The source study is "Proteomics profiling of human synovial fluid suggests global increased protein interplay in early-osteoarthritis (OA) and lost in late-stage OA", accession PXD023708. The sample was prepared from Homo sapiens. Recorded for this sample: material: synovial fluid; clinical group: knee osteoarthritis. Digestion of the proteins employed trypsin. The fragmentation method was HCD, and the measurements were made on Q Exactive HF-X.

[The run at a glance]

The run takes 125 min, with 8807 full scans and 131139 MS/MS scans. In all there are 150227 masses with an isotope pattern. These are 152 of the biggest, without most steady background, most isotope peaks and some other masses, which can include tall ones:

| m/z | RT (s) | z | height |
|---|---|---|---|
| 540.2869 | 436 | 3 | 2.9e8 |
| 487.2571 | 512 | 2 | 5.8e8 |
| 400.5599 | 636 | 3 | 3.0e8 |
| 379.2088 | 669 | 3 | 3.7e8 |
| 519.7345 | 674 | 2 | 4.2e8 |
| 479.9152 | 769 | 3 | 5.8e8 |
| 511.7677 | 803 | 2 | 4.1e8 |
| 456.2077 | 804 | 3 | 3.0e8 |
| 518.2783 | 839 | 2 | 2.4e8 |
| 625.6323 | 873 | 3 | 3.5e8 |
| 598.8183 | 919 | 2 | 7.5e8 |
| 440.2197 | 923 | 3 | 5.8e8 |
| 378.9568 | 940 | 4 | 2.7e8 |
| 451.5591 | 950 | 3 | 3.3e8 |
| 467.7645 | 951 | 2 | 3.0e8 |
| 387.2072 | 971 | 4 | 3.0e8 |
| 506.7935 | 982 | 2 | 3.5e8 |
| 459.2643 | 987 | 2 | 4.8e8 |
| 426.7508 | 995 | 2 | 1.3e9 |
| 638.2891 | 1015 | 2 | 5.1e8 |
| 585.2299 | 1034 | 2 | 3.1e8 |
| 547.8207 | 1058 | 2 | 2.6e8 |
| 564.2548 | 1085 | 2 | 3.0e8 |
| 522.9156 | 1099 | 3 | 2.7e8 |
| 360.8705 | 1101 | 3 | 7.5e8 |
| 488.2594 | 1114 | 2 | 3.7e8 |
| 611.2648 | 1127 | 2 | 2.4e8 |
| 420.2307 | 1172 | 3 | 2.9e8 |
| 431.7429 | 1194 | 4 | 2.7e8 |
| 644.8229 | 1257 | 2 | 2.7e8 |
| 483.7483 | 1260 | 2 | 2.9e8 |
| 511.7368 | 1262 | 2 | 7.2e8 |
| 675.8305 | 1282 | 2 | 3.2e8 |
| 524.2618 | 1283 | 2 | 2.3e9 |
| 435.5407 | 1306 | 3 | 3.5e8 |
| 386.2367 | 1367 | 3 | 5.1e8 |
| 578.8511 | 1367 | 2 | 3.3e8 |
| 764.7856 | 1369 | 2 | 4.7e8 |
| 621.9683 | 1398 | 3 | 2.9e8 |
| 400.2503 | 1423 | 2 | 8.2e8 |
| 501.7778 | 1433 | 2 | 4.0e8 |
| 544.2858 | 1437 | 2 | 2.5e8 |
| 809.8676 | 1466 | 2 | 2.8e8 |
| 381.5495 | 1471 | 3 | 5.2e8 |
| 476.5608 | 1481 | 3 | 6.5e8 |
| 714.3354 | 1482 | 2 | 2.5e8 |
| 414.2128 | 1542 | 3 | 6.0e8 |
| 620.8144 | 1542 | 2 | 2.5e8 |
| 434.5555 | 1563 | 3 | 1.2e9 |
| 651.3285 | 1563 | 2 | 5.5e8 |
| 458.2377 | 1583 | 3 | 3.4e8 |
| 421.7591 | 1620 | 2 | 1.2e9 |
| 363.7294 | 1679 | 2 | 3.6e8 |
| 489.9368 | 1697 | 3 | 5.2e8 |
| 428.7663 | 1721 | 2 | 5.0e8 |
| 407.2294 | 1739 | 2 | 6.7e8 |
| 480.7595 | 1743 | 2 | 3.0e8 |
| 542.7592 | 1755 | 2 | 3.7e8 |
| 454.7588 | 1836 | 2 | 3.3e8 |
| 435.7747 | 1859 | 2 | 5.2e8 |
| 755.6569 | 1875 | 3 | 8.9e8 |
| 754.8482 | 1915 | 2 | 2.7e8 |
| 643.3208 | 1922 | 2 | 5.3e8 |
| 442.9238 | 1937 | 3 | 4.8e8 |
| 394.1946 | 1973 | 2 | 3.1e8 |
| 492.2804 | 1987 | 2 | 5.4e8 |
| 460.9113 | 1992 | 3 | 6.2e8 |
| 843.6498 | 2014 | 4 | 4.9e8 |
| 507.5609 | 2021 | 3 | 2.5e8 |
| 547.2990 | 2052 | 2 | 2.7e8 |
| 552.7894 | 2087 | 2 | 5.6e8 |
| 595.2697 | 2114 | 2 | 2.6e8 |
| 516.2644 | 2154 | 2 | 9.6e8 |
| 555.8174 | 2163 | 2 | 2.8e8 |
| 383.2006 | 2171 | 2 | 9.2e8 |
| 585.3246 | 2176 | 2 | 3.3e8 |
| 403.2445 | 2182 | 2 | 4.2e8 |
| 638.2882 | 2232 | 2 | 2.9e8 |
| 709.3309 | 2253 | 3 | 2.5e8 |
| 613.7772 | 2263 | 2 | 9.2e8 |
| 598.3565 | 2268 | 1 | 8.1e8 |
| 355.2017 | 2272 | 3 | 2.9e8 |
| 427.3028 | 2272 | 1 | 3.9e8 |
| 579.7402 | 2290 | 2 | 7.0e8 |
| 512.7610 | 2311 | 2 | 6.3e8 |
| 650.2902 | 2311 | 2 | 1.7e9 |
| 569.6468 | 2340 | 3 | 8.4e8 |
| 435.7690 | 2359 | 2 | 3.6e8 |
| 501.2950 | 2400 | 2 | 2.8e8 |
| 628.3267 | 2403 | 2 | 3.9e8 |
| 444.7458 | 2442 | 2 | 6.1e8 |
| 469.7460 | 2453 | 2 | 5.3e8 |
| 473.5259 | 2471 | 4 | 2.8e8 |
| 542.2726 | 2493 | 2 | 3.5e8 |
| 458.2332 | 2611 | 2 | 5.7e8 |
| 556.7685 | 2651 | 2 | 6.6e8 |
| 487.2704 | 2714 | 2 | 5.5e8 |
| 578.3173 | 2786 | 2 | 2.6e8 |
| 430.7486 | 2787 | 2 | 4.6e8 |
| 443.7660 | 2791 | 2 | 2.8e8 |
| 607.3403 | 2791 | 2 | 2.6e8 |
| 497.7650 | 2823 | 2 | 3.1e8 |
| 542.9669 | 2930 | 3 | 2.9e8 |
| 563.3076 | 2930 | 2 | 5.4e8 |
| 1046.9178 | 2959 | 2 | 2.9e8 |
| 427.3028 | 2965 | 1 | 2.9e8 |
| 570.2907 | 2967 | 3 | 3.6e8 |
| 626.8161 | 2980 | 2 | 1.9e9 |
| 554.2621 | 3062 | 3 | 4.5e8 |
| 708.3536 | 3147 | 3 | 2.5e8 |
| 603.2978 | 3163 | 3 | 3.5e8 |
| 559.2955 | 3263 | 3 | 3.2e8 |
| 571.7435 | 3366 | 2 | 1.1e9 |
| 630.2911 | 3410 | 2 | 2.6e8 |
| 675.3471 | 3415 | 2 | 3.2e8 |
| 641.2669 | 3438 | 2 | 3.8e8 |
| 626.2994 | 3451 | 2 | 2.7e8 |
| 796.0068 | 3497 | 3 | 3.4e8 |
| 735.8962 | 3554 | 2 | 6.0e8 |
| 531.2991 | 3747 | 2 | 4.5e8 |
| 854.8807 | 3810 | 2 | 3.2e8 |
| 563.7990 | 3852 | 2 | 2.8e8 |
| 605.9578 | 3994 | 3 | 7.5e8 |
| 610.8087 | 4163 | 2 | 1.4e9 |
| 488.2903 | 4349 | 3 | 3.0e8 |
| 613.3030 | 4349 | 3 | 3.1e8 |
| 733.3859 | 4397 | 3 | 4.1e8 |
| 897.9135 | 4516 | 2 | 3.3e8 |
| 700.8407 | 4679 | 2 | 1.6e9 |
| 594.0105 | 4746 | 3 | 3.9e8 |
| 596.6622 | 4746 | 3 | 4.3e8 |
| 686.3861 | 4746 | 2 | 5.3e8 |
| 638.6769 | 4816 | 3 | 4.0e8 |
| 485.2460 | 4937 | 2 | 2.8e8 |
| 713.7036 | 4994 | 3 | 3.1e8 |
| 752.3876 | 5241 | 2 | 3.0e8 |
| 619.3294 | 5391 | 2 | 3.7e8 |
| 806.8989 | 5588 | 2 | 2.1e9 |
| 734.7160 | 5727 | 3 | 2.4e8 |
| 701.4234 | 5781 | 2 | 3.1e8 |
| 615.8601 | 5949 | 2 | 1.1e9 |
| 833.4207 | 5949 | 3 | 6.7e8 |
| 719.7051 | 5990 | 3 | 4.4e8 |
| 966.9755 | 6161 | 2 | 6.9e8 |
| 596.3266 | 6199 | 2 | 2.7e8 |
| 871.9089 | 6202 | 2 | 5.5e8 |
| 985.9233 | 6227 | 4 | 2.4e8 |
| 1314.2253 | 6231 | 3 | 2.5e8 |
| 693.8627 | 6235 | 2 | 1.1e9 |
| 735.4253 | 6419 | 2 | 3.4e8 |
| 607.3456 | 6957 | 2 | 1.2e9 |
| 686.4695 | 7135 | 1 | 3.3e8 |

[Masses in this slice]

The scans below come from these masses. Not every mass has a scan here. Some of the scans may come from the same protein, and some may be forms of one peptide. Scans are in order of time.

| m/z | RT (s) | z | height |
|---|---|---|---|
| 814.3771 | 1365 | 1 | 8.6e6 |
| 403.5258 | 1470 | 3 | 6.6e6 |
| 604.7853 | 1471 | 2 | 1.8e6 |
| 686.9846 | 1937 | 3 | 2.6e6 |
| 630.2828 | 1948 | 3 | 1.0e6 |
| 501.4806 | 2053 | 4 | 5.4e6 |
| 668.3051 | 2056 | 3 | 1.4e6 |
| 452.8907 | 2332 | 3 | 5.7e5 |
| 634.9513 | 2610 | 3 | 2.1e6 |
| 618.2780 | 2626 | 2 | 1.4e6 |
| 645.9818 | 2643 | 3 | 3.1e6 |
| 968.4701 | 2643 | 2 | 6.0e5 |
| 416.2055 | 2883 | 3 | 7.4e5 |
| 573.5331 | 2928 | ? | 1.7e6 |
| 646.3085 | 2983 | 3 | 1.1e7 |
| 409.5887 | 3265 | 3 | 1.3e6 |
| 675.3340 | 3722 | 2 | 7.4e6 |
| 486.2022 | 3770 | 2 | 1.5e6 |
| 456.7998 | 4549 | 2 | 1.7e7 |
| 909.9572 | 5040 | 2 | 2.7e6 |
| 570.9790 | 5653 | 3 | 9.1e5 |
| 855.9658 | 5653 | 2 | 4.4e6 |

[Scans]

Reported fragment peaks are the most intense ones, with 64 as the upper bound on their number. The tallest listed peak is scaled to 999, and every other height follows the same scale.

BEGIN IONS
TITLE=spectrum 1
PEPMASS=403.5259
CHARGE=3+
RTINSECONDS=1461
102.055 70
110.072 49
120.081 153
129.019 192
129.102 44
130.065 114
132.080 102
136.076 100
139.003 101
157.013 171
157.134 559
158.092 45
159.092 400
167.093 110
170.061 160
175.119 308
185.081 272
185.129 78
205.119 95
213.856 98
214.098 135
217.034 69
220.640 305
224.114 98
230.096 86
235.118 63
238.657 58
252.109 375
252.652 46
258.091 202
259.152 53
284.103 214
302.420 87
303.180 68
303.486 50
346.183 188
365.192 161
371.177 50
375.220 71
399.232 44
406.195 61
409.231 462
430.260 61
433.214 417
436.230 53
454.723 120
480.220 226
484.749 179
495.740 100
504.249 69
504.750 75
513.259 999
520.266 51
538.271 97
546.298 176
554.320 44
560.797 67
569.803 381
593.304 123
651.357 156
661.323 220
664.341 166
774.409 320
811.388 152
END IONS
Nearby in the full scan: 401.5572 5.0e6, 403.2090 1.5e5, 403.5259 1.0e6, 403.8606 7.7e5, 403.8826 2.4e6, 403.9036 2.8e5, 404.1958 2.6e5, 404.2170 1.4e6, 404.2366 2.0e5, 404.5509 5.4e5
First choice: WNPC(cam)LEPHR, firm, 99%
Fragment annotation:
409.231  y_3
159.092  imm W
175.119  y_1
284.103  b_2-NH3
651.357  y_5
811.388  y_6
454.723  y_7++
538.271  y_4
205.119  y_3++
102.055  imm E
406.195  y_6++
520.266  y_4-H2O
371.177  internal-PC(cam)L
303.486  y_7+++
110.072  imm H
158.092  y_1-NH3

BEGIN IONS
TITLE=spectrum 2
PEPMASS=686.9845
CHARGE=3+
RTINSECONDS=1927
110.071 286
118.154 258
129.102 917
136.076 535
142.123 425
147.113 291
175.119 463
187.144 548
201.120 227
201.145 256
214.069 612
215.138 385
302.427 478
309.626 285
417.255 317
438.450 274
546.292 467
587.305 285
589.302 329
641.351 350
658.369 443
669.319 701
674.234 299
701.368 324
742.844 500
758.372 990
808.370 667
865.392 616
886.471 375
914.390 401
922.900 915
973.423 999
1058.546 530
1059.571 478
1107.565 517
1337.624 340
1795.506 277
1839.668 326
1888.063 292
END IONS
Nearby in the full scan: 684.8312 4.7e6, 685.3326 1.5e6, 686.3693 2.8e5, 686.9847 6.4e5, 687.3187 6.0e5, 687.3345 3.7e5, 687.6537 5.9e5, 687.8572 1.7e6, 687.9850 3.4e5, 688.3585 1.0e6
First choice: ITDNMFC(cam)AGYKPDEGK(cam)R, fair, 75%
Fragment annotation:
973.423  y_16++
758.372  y_6
922.900  y_15++
669.319  y_11++
808.370  y_13++
865.392  y_14++
187.144  a_2
136.076  imm Y
742.844  y_12++
546.292  y_4
175.119  y_1
914.390  y_15-NH3++
215.138  b_2
886.471  y_7
1337.624  y_11
589.302  y_10++
417.255  y_3

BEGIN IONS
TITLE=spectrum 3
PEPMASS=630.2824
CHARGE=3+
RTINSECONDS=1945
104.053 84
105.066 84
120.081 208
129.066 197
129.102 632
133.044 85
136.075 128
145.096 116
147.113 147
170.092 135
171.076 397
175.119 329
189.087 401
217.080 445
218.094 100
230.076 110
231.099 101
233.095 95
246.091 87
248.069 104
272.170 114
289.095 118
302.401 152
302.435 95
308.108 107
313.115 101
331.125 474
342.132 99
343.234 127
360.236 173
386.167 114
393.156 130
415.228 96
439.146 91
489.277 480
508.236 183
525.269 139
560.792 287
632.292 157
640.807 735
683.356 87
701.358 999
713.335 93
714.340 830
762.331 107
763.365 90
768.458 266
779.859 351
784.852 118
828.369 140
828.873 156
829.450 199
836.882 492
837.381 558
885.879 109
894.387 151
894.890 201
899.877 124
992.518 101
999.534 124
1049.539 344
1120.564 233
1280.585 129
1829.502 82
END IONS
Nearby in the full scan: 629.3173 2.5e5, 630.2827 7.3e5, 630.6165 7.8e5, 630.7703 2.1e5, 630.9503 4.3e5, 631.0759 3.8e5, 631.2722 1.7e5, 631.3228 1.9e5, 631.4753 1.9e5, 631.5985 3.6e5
First choice: TDNMFC(cam)AGYKPDEGKR, firm, 99%
Fragment annotation:
701.358  y_6
714.340  y_12++
640.807  y_11++
837.381  y_14++ isotope
836.882  y_14++
489.277  y_4
331.125  b_3
217.080  b_2
189.087  a_2
779.859  y_13++
1049.539  y_9
175.119  y_1
560.792  y_10++
1120.564  y_10
120.081  imm F
894.890  y_15++ isotope
829.450  y_7
129.066  internal-AG
360.236  y_3
632.292  y_11-NH3++
828.873  y_14-NH3++ isotope
894.387  y_15++
828.369  y_14-NH3++
525.269  y_9++
393.156  internal-NMF
136.075  imm Y
289.095  internal-C(cam)AG
230.076  internal-DN
885.879  y_15-NH3++
308.108  internal-FC(cam)
992.518  y_8
313.115  b_3-H2O
218.094  internal-NM-CO
342.132  internal-PDE
415.228  y_7++
439.146  internal-MFC(cam)
246.091  internal-NM
133.044  imm C(cam)
104.053  imm M

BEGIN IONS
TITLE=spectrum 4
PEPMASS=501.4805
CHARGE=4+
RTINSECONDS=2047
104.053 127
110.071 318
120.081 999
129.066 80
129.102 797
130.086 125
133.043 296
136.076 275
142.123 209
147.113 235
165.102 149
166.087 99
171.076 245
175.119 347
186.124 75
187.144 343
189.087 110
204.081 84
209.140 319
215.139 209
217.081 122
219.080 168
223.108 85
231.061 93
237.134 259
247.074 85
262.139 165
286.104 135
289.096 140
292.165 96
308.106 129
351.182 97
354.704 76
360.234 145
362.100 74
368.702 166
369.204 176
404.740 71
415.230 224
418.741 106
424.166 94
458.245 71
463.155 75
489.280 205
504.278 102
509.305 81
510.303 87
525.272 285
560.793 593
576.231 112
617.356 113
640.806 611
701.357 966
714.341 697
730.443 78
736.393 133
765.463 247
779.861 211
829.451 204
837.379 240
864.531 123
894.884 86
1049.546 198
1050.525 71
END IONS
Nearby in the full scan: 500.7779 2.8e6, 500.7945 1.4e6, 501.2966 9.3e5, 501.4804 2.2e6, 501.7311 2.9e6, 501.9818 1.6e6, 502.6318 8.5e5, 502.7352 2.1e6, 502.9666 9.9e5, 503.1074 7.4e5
Against scan 3, this peptide measures about 114.07 Da heavier. Shared peaks include that scan's y_7, y_7++, y_9, y_9++, y_10++, y_11++, y_12++ and y_13++.
First choice: ITDN(deam)MFC(cam)AGYKPDEGKR, firm, 98%
Fragment annotation:
120.081  imm F
701.357  y_6
714.341  y_12++
640.806  y_11++
560.793  y_10++
175.119  y_1
187.144  a_2
133.043  imm C(cam)
525.272  y_9++
136.076  imm Y
837.379  y_14++
415.230  y_7++
779.861  y_13++
215.139  b_2
489.280  y_4
829.451  y_7
1049.546  y_9
219.080  internal-N(deam)M-CO
360.234  y_3
289.096  internal-C(cam)AG
308.106  internal-FC(cam)
104.053  imm M
217.081  internal-TD
576.231  b_5
189.087  internal-TD-CO
351.182  y_6++
292.165  internal-YK
231.061  internal-DN(deam)
894.884  y_15++
247.074  internal-N(deam)M
129.066  internal-AG
186.124  internal-GK
362.100  internal-DN(deam)M

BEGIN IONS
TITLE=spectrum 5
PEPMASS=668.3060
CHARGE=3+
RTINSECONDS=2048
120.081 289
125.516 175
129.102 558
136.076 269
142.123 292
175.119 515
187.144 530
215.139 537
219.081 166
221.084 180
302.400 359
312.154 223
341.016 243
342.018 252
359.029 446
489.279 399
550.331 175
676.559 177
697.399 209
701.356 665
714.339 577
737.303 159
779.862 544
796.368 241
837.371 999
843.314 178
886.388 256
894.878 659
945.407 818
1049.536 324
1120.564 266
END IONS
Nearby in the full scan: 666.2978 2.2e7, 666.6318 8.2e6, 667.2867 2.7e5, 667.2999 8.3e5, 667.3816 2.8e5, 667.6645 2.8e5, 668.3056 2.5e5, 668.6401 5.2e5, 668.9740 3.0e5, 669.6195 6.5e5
Same neutral mass as scan 4, in a different charge state and at about the same time. The peaks in common include that scan's y_1, y_4, y_6, y_9, y_12++, y_13++, y_14++ and y_15++.
First choice: ITDN(deam)MFC(cam)AGYKPDEGKR, firm, 99%
Fragment annotation:
837.371  y_14++
945.407  y_16++
701.356  y_6
894.878  y_15++
714.339  y_12++
779.862  y_13++
215.139  b_2
187.144  a_2
175.119  y_1
489.279  y_4
1049.536  y_9
120.081  imm F
136.076  imm Y
1120.564  y_10
312.154  b_3-H2O

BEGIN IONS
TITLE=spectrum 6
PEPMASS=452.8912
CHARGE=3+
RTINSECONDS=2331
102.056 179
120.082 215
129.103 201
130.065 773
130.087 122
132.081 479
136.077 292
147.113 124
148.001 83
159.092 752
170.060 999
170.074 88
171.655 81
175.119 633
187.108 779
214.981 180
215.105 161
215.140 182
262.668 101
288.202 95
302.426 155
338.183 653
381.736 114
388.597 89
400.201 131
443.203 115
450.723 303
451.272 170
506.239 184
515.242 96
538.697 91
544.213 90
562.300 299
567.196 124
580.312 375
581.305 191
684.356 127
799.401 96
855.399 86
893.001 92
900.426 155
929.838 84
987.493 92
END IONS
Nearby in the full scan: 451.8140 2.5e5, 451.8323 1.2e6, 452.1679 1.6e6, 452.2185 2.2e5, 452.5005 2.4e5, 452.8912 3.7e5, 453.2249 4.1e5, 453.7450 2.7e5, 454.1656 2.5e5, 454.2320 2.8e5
First choice: DVLETDC(cam)HVLR, firm, 99%
Fragment annotation:
187.108  a_2
175.119  y_1
450.723  y_7++
506.239  y_8-H2O++
102.056  imm E
215.105  b_2
900.426  y_7
400.201  y_6++
684.356  y_5
262.668  y_4++
515.242  y_8++
799.401  y_6
288.202  y_2

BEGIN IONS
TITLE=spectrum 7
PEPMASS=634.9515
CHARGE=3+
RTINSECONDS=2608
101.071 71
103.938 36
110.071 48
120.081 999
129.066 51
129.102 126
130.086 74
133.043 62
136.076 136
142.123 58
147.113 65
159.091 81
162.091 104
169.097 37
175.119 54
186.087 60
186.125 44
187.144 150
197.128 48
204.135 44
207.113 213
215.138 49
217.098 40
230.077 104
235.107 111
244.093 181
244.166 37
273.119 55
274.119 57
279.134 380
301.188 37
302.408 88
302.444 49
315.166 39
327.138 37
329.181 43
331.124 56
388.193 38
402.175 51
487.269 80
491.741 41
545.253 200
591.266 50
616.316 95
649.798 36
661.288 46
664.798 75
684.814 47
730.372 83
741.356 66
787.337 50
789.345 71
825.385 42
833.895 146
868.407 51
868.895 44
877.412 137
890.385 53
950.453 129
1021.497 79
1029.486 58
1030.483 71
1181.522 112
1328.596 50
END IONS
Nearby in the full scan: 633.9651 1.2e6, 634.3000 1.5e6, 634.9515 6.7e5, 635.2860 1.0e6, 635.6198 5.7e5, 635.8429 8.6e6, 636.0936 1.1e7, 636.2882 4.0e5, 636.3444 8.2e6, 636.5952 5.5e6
First choice: ITDNMFC(cam)AGYK(cam)PDEGK, good, 90%
Fragment annotation:
120.081  imm F
545.253  y_5
187.144  a_2
136.076  imm Y
950.453  y_8
129.102  y_1-H2O
1181.522  y_10
230.077  internal-DN
730.372  y_6
1021.497  y_9
664.798  y_11++
130.086  y_1-NH3
101.071  internal-AG-CO
147.113  y_1
133.043  imm C(cam)
331.124  internal-TDN
129.066  internal-AG
591.266  y_10++
1328.596  y_11
787.337  y_13++
215.138  b_2
197.128  b_2-H2O
186.125  y_2-H2O
204.135  y_2
315.166  y_3-H2O

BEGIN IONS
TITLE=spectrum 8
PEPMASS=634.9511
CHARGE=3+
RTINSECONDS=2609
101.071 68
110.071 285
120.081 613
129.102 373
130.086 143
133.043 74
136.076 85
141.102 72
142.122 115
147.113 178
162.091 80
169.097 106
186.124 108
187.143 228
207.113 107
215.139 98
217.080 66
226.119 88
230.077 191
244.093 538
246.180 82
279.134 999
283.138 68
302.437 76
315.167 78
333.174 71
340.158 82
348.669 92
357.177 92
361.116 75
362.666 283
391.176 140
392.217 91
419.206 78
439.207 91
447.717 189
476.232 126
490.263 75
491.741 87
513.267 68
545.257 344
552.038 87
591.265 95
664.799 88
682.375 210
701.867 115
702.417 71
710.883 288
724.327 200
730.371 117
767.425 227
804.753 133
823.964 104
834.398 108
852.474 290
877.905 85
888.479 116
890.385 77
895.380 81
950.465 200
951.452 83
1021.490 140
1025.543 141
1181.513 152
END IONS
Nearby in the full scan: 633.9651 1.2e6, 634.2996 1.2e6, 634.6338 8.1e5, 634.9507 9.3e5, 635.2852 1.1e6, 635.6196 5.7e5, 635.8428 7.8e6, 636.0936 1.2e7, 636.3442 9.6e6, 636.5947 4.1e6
Same precursor as scan 7 and at about the same time. Shared peaks include scan 7's y_1, y_5, y_6, y_8, y_9, y_10, y_10++ and y_11++.
First choice: ITDNMFC(cam)AGYK(cam)PDEGK, good, 90%
Fragment annotation:
120.081  imm F
129.102  y_1-H2O
545.257  y_5
187.143  a_2
950.465  y_8
147.113  y_1
1181.513  y_10
130.086  y_1-NH3
1021.490  y_9
730.371  y_6
186.124  y_2-H2O
215.139  b_2
591.265  y_10++
357.177  y_6-NH3++
664.799  y_11++
136.076  imm Y
895.380  y_15++
315.167  y_3-H2O
361.116  internal-DNM
133.043  imm C(cam)
333.174  y_3

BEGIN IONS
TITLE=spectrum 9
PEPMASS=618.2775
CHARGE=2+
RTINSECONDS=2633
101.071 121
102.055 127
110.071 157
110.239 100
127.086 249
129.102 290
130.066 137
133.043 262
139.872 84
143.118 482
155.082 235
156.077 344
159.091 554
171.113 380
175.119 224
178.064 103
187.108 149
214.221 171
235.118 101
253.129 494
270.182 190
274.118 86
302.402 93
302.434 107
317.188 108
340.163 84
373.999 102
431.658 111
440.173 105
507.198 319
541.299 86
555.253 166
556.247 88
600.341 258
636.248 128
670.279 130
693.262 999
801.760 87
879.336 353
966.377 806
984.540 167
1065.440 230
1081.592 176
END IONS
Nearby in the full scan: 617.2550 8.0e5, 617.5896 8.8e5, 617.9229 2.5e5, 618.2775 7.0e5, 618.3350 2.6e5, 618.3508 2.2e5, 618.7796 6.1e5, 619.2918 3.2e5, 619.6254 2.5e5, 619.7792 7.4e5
First choice: GIVSWGEGC(cam)DR, firm, 99%
Fragment annotation:
693.262  y_6
966.377  y_8
159.091  imm W
143.118  a_2
171.113  b_2
879.336  y_7
507.198  y_4
133.043  imm C(cam)
1065.440  y_9
175.119  y_1
270.182  b_3
187.108  internal-VS
102.055  imm E
431.658  y_7-NH3++
440.173  y_7++
274.118  internal-SW

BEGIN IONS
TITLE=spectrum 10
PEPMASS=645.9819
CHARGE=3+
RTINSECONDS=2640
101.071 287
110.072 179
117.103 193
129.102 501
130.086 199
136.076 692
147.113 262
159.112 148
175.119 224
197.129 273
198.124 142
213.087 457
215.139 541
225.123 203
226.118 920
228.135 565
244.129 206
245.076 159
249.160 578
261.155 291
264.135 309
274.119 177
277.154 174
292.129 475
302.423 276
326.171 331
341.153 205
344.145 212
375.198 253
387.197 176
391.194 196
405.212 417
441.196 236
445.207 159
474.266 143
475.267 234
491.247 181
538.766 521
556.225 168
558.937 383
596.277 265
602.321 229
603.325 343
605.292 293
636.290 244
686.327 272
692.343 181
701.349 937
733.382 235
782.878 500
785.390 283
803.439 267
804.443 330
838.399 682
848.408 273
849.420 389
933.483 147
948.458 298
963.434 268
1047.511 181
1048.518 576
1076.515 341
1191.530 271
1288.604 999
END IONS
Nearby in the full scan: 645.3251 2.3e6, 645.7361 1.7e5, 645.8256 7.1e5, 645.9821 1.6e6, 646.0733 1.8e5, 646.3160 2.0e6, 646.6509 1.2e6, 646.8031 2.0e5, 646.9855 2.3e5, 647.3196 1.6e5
First choice: GSVQYLPDLDDKNSQEK, firm, 99%
Fragment annotation:
1288.604  y_11
701.349  y_12++
226.118  b_3-H2O
136.076  imm Y
838.399  y_14-NH3++
249.160  internal-YL-CO
228.135  internal-VQ
538.766  y_9++
129.102  y_1-H2O
782.878  y_13++
292.129  internal-QY
213.087  internal-PD
405.212  internal-QYL
1076.515  y_9
326.171  internal-LPD
264.135  internal-QY-CO
605.292  y_5
101.071  imm Q
848.408  y_7
1191.530  y_10
963.434  y_8
596.277  y_10++
147.113  y_1
636.290  y_11-NH3++
441.196  internal-PDLD
733.382  y_6
344.145  internal-DLD
244.129  b_3
130.086  y_1-NH3
391.194  internal-VQY
491.247  y_4
692.343  y_12-H2O++
277.154  internal-YL
556.225  internal-PDLDD
445.207  internal-DKNS

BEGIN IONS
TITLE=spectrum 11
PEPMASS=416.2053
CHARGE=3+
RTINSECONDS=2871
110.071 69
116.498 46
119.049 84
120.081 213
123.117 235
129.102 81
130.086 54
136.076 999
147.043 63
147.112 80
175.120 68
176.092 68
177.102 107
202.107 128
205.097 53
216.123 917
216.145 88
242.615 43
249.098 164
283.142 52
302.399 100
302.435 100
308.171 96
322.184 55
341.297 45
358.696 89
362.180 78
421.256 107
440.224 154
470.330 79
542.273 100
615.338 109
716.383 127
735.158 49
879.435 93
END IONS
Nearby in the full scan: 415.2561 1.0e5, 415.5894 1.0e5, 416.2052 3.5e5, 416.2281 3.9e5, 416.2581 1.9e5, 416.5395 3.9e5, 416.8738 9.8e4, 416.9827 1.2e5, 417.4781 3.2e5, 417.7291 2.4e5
First choice: YGFYTH(cam)VFR, good, 90%
Fragment annotation:
136.076  imm Y
120.081  imm F
440.224  y_6++
716.383  y_5
615.338  y_4
177.102  internal-GF-CO
421.256  y_3
542.273  y_8++
308.171  y_4++
879.435  y_6
358.696  y_5++
110.071  imm H
175.120  y_1
322.184  y_2
205.097  internal-GF

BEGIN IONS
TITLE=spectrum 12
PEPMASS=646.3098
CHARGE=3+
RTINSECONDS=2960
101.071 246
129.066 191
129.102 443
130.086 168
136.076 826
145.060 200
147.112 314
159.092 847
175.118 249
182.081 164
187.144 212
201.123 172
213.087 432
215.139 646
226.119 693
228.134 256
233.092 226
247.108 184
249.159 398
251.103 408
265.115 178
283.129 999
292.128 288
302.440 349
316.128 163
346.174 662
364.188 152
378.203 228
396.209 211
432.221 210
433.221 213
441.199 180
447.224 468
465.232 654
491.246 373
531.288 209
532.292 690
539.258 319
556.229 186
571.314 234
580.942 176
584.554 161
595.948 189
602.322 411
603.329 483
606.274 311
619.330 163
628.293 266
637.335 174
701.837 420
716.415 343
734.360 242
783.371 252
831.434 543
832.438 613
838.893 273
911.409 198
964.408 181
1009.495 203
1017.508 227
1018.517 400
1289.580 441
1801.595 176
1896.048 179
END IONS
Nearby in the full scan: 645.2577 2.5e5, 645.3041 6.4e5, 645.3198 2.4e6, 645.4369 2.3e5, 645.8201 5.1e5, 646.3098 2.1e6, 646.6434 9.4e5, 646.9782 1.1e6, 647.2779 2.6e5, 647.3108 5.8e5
Against scan 10, this peptide measures about 0.98 Da heavier. Recurring here: scan 10's y_1 and y_4. Shifted by that mass, divided by the ion's charge: that scan's y_5 to 606.274, y_6 to 734.360, y_8 to 964.408, y_9++ to 539.258, y_11 to 1289.580.
First choice: GSVQYLPDLDDKN(deam)SQEK, firm, 98%
Fragment annotation:
136.076  imm Y
226.119  b_3-H2O
129.102  y_1-H2O
1289.580  y_11
701.837  y_12++
491.246  y_4
539.258  y_9++
147.112  y_1
606.274  y_5
838.893  y_14-NH3++
783.371  y_13++
101.071  imm Q
734.360  y_6
145.060  b_2
964.408  y_8
441.199  internal-PDLD
130.086  y_1-NH3

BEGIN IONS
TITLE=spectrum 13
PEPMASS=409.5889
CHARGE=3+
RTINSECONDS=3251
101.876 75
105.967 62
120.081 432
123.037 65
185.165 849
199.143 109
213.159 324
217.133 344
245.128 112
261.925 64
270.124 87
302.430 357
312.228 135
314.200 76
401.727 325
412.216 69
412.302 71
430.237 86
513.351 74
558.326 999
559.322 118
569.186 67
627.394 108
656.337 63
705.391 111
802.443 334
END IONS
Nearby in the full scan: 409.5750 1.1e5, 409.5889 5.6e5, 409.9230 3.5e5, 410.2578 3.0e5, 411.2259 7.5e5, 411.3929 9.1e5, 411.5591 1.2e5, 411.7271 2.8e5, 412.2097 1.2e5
First choice: LVVLPFPK(cam)EK, tentative, 50% / LVVLPFPKEK(cam), speculative, 20%
Fragment annotation, assuming the first:
558.326  y_4
185.165  a_2
120.081  imm F
217.133  internal-PF-CO
802.443  y_6
401.727  y_6++
213.159  b_2
312.228  b_3
245.128  internal-PF
705.391  y_5
199.143  internal-VV
412.216  internal-PK(cam)E
656.337  internal-PFPK(cam)E

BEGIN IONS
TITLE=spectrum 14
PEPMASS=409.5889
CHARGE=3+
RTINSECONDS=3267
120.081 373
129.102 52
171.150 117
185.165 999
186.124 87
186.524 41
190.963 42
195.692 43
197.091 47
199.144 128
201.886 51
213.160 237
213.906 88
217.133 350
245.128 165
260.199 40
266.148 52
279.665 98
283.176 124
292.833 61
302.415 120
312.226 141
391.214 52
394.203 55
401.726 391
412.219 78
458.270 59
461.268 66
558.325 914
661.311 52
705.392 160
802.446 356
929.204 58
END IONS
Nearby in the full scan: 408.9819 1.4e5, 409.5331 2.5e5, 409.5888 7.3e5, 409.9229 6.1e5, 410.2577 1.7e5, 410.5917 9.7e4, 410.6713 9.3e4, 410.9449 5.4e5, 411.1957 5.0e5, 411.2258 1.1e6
First choice: LVVLPFPK(cam)EK, fair, 65% / LVVLPFPKE(cam)K, speculative, 5%
Fragment annotation, assuming the first:
185.165  a_2
558.325  y_4
401.726  y_6++
120.081  imm F
802.446  y_6
217.133  internal-PF-CO
213.160  b_2
245.128  internal-PF
705.392  y_5
312.226  b_3
199.144  internal-VV
283.176  internal-PK(cam)
171.150  internal-VV-CO
279.665  y_4++
412.219  internal-PK(cam)E
461.268  y_3
458.270  y_7++
129.102  y_1-H2O

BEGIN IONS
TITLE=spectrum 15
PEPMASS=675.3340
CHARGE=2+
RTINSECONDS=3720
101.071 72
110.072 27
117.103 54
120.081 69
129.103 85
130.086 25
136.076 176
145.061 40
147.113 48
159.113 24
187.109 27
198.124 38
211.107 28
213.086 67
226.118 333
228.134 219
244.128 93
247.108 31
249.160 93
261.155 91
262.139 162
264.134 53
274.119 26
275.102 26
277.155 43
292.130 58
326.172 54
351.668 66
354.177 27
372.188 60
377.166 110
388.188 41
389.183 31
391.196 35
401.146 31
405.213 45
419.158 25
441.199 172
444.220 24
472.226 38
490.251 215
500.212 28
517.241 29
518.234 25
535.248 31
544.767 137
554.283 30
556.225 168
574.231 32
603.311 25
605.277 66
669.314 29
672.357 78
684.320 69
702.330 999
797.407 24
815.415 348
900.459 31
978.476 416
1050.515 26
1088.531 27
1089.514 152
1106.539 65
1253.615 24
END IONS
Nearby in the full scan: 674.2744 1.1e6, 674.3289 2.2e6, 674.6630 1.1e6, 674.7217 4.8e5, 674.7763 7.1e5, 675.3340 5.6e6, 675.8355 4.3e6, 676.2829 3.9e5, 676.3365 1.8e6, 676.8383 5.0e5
Relative to scan 10, this peptide measures about 586.27 Da lighter. Shared peaks include scan 10's b_3 and y_1. Moved by the same mass: scan 10's y_7 to 262.139 (y_2 here), y_8 to 377.166 (y_3 here), y_9 to 490.251 (y_4 here), y_11 to 702.330 (y_6 here).
First choice: GSVQYLPDLDDK, firm, 99%
Fragment annotation:
702.330  y_6
978.476  y_8
815.415  y_7
226.118  b_3-H2O
228.134  internal-VQ
490.251  y_4
136.076  imm Y
441.199  internal-PDLD
556.225  internal-PDLDD
262.139  y_2
1089.514  y_9-NH3
544.767  y_9-H2O++
377.166  y_3
249.160  internal-YL-CO
244.128  b_3
129.103  y_1-H2O
101.071  imm Q
684.320  y_6-H2O
213.086  internal-PD
605.277  y_5
351.668  y_6++
1106.539  y_9
372.188  b_4
292.130  internal-QY
326.172  internal-LPD
264.134  internal-QY-CO
147.113  y_1
405.213  internal-QYL
277.155  internal-YL
145.061  b_2
391.196  internal-VQY
535.248  b_5
517.241  b_5-H2O
1088.531  b_10
354.177  b_4-H2O
187.109  internal-SV
130.086  y_1-NH3
603.311  y_10++
159.113  internal-SV-CO
797.407  y_7-H2O

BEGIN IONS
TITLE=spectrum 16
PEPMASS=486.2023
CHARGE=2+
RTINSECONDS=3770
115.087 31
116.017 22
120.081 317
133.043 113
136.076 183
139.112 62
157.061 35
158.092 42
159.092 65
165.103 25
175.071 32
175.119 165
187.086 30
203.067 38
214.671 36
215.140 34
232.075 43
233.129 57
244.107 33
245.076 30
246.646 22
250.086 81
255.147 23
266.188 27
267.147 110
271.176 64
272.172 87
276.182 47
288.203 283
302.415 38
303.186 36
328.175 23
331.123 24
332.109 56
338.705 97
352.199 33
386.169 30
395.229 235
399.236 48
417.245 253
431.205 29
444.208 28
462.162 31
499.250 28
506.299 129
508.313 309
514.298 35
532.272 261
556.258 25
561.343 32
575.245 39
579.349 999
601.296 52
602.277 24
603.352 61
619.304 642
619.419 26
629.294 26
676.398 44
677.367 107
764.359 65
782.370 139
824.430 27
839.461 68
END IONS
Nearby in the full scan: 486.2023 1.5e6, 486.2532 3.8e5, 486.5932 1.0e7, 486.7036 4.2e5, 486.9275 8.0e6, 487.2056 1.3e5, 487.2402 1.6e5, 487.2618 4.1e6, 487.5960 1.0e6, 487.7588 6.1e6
First choice: ITDNMFC(cam)A, tentative, 55%
Fragment annotation:
120.081  imm F
133.043  imm C(cam)
250.086  y_2
232.075  y_2-H2O
575.245  b_5
215.140  b_2
444.208  b_4

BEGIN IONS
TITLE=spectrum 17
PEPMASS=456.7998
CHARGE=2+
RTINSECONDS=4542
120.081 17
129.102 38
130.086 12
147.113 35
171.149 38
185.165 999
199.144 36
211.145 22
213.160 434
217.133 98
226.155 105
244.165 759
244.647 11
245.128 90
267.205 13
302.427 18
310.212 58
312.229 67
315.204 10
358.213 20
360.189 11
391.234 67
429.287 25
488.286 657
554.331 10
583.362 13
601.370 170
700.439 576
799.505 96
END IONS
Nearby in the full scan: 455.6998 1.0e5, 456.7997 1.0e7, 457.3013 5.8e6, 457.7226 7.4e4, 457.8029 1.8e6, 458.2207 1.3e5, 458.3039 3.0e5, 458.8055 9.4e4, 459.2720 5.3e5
First choice: LVVLPFPK, firm, 99%
Fragment annotation:
185.165  a_2
244.165  y_2
488.286  y_4
700.439  y_6
213.160  b_2
601.370  y_5
226.155  y_2-H2O
217.133  internal-PF-CO
799.505  y_7
245.128  internal-PF
312.229  b_3
391.234  y_3
310.212  internal-VLP
171.149  internal-VV-CO
129.102  y_1-H2O
199.144  internal-VV
147.113  y_1
211.145  internal-LP
358.213  internal-LPF
120.081  imm F
130.086  y_1-NH3
244.647  y_4++

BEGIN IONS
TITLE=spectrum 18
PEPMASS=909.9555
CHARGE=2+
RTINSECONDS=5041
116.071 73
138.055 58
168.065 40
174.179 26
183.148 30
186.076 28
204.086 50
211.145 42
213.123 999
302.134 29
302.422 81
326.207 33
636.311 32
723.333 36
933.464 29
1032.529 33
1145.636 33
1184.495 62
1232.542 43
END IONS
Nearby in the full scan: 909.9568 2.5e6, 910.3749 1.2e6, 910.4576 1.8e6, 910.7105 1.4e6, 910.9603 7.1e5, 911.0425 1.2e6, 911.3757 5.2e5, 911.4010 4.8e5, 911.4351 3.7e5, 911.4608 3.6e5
First choice: TAEC(cam)PGPAQNASPLVLPP, good, 90%
Fragment annotation:
213.123  y_2
116.071  y_1
1184.495  b_12
211.145  internal-PL
326.207  y_3
183.148  internal-PL-CO
302.134  b_3

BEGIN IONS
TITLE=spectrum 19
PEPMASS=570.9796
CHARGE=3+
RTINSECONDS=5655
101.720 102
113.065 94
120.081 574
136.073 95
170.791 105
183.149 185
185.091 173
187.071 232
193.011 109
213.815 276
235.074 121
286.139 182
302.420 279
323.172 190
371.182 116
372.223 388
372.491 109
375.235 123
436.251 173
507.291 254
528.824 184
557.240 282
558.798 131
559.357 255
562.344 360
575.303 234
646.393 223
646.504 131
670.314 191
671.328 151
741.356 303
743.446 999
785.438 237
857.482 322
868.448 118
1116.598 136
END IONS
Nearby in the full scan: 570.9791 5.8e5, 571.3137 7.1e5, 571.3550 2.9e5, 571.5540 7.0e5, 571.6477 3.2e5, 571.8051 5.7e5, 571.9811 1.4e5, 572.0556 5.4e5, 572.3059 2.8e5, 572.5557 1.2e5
First choice: M(ox)SPPQLALNPSALLSR, firm, 98%
Fragment annotation:
743.446  y_7
372.223  y_7++
857.482  y_8
741.356  b_7
557.240  b_5
559.357  y_5
507.291  internal-PPQLA
646.393  y_6
670.314  b_6
323.172  internal-PPQ
375.235  y_3
235.074  b_2

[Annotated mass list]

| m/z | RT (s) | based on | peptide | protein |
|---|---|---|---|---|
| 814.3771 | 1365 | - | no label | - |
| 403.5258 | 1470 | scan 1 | WNPC(cam)LEPHR | BTD |
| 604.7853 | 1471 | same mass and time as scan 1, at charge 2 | WNPC(cam)LEPHR | BTD |
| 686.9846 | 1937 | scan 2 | ITDNMFC(cam)AGYKPDEGK(cam)R (uncertain) | F2, if the peptide is right |
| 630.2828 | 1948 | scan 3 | TDNMFC(cam)AGYKPDEGKR | F2 |
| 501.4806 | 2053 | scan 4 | ITDN(deam)MFC(cam)AGYKPDEGKR | F2 |
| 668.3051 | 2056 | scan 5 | ITDN(deam)MFC(cam)AGYKPDEGKR | F2 |
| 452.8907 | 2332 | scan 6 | DVLETDC(cam)HVLR | FETUB |
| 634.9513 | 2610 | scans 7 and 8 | ITDNMFC(cam)AGYK(cam)PDEGK | F2 |
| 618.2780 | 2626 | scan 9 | GIVSWGEGC(cam)DR | F2 |
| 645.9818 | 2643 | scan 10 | GSVQYLPDLDDKNSQEK | FETUB |
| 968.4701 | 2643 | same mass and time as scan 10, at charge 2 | GSVQYLPDLDDKNSQEK | FETUB |
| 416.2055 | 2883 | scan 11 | YGFYTH(cam)VFR | F2 |
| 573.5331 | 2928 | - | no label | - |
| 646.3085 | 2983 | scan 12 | GSVQYLPDLDDKN(deam)SQEK | FETUB |
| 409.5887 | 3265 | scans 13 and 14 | LVVLPFPK(cam)EK (uncertain) | FETUB, if the peptide is right |
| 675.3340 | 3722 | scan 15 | GSVQYLPDLDDK | FETUB |
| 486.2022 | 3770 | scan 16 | ITDNMFC(cam)A (uncertain) | F2, if the peptide is right |
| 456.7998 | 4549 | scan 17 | LVVLPFPK | FETUB |
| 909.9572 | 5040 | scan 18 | TAEC(cam)PGPAQNASPLVLPP | FETUB |
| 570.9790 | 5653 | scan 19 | M(ox)SPPQLALNPSALLSR | FETUB |
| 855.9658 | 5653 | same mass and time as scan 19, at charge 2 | M(ox)SPPQLALNPSALLSR | FETUB |

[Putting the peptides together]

- Scans 3, 4, 5, 7, 8, 9 and 11: 5 peptides of Prothrombin (F2, P00734). These scans cover residues 544-560, 586-596 and 600-608 of its 622 residues. Scans 2 and 16 may belong here too.
- Scans 6, 10, 12, 15, 17, 18 and 19: 6 peptides of Fetuin-B (FETUB, Q9UGM5). These scans cover residues 19-34, 87-97, 302-318, 353-360 and 365-382 of its 382 residues. Scans 13 and 14 may belong here too.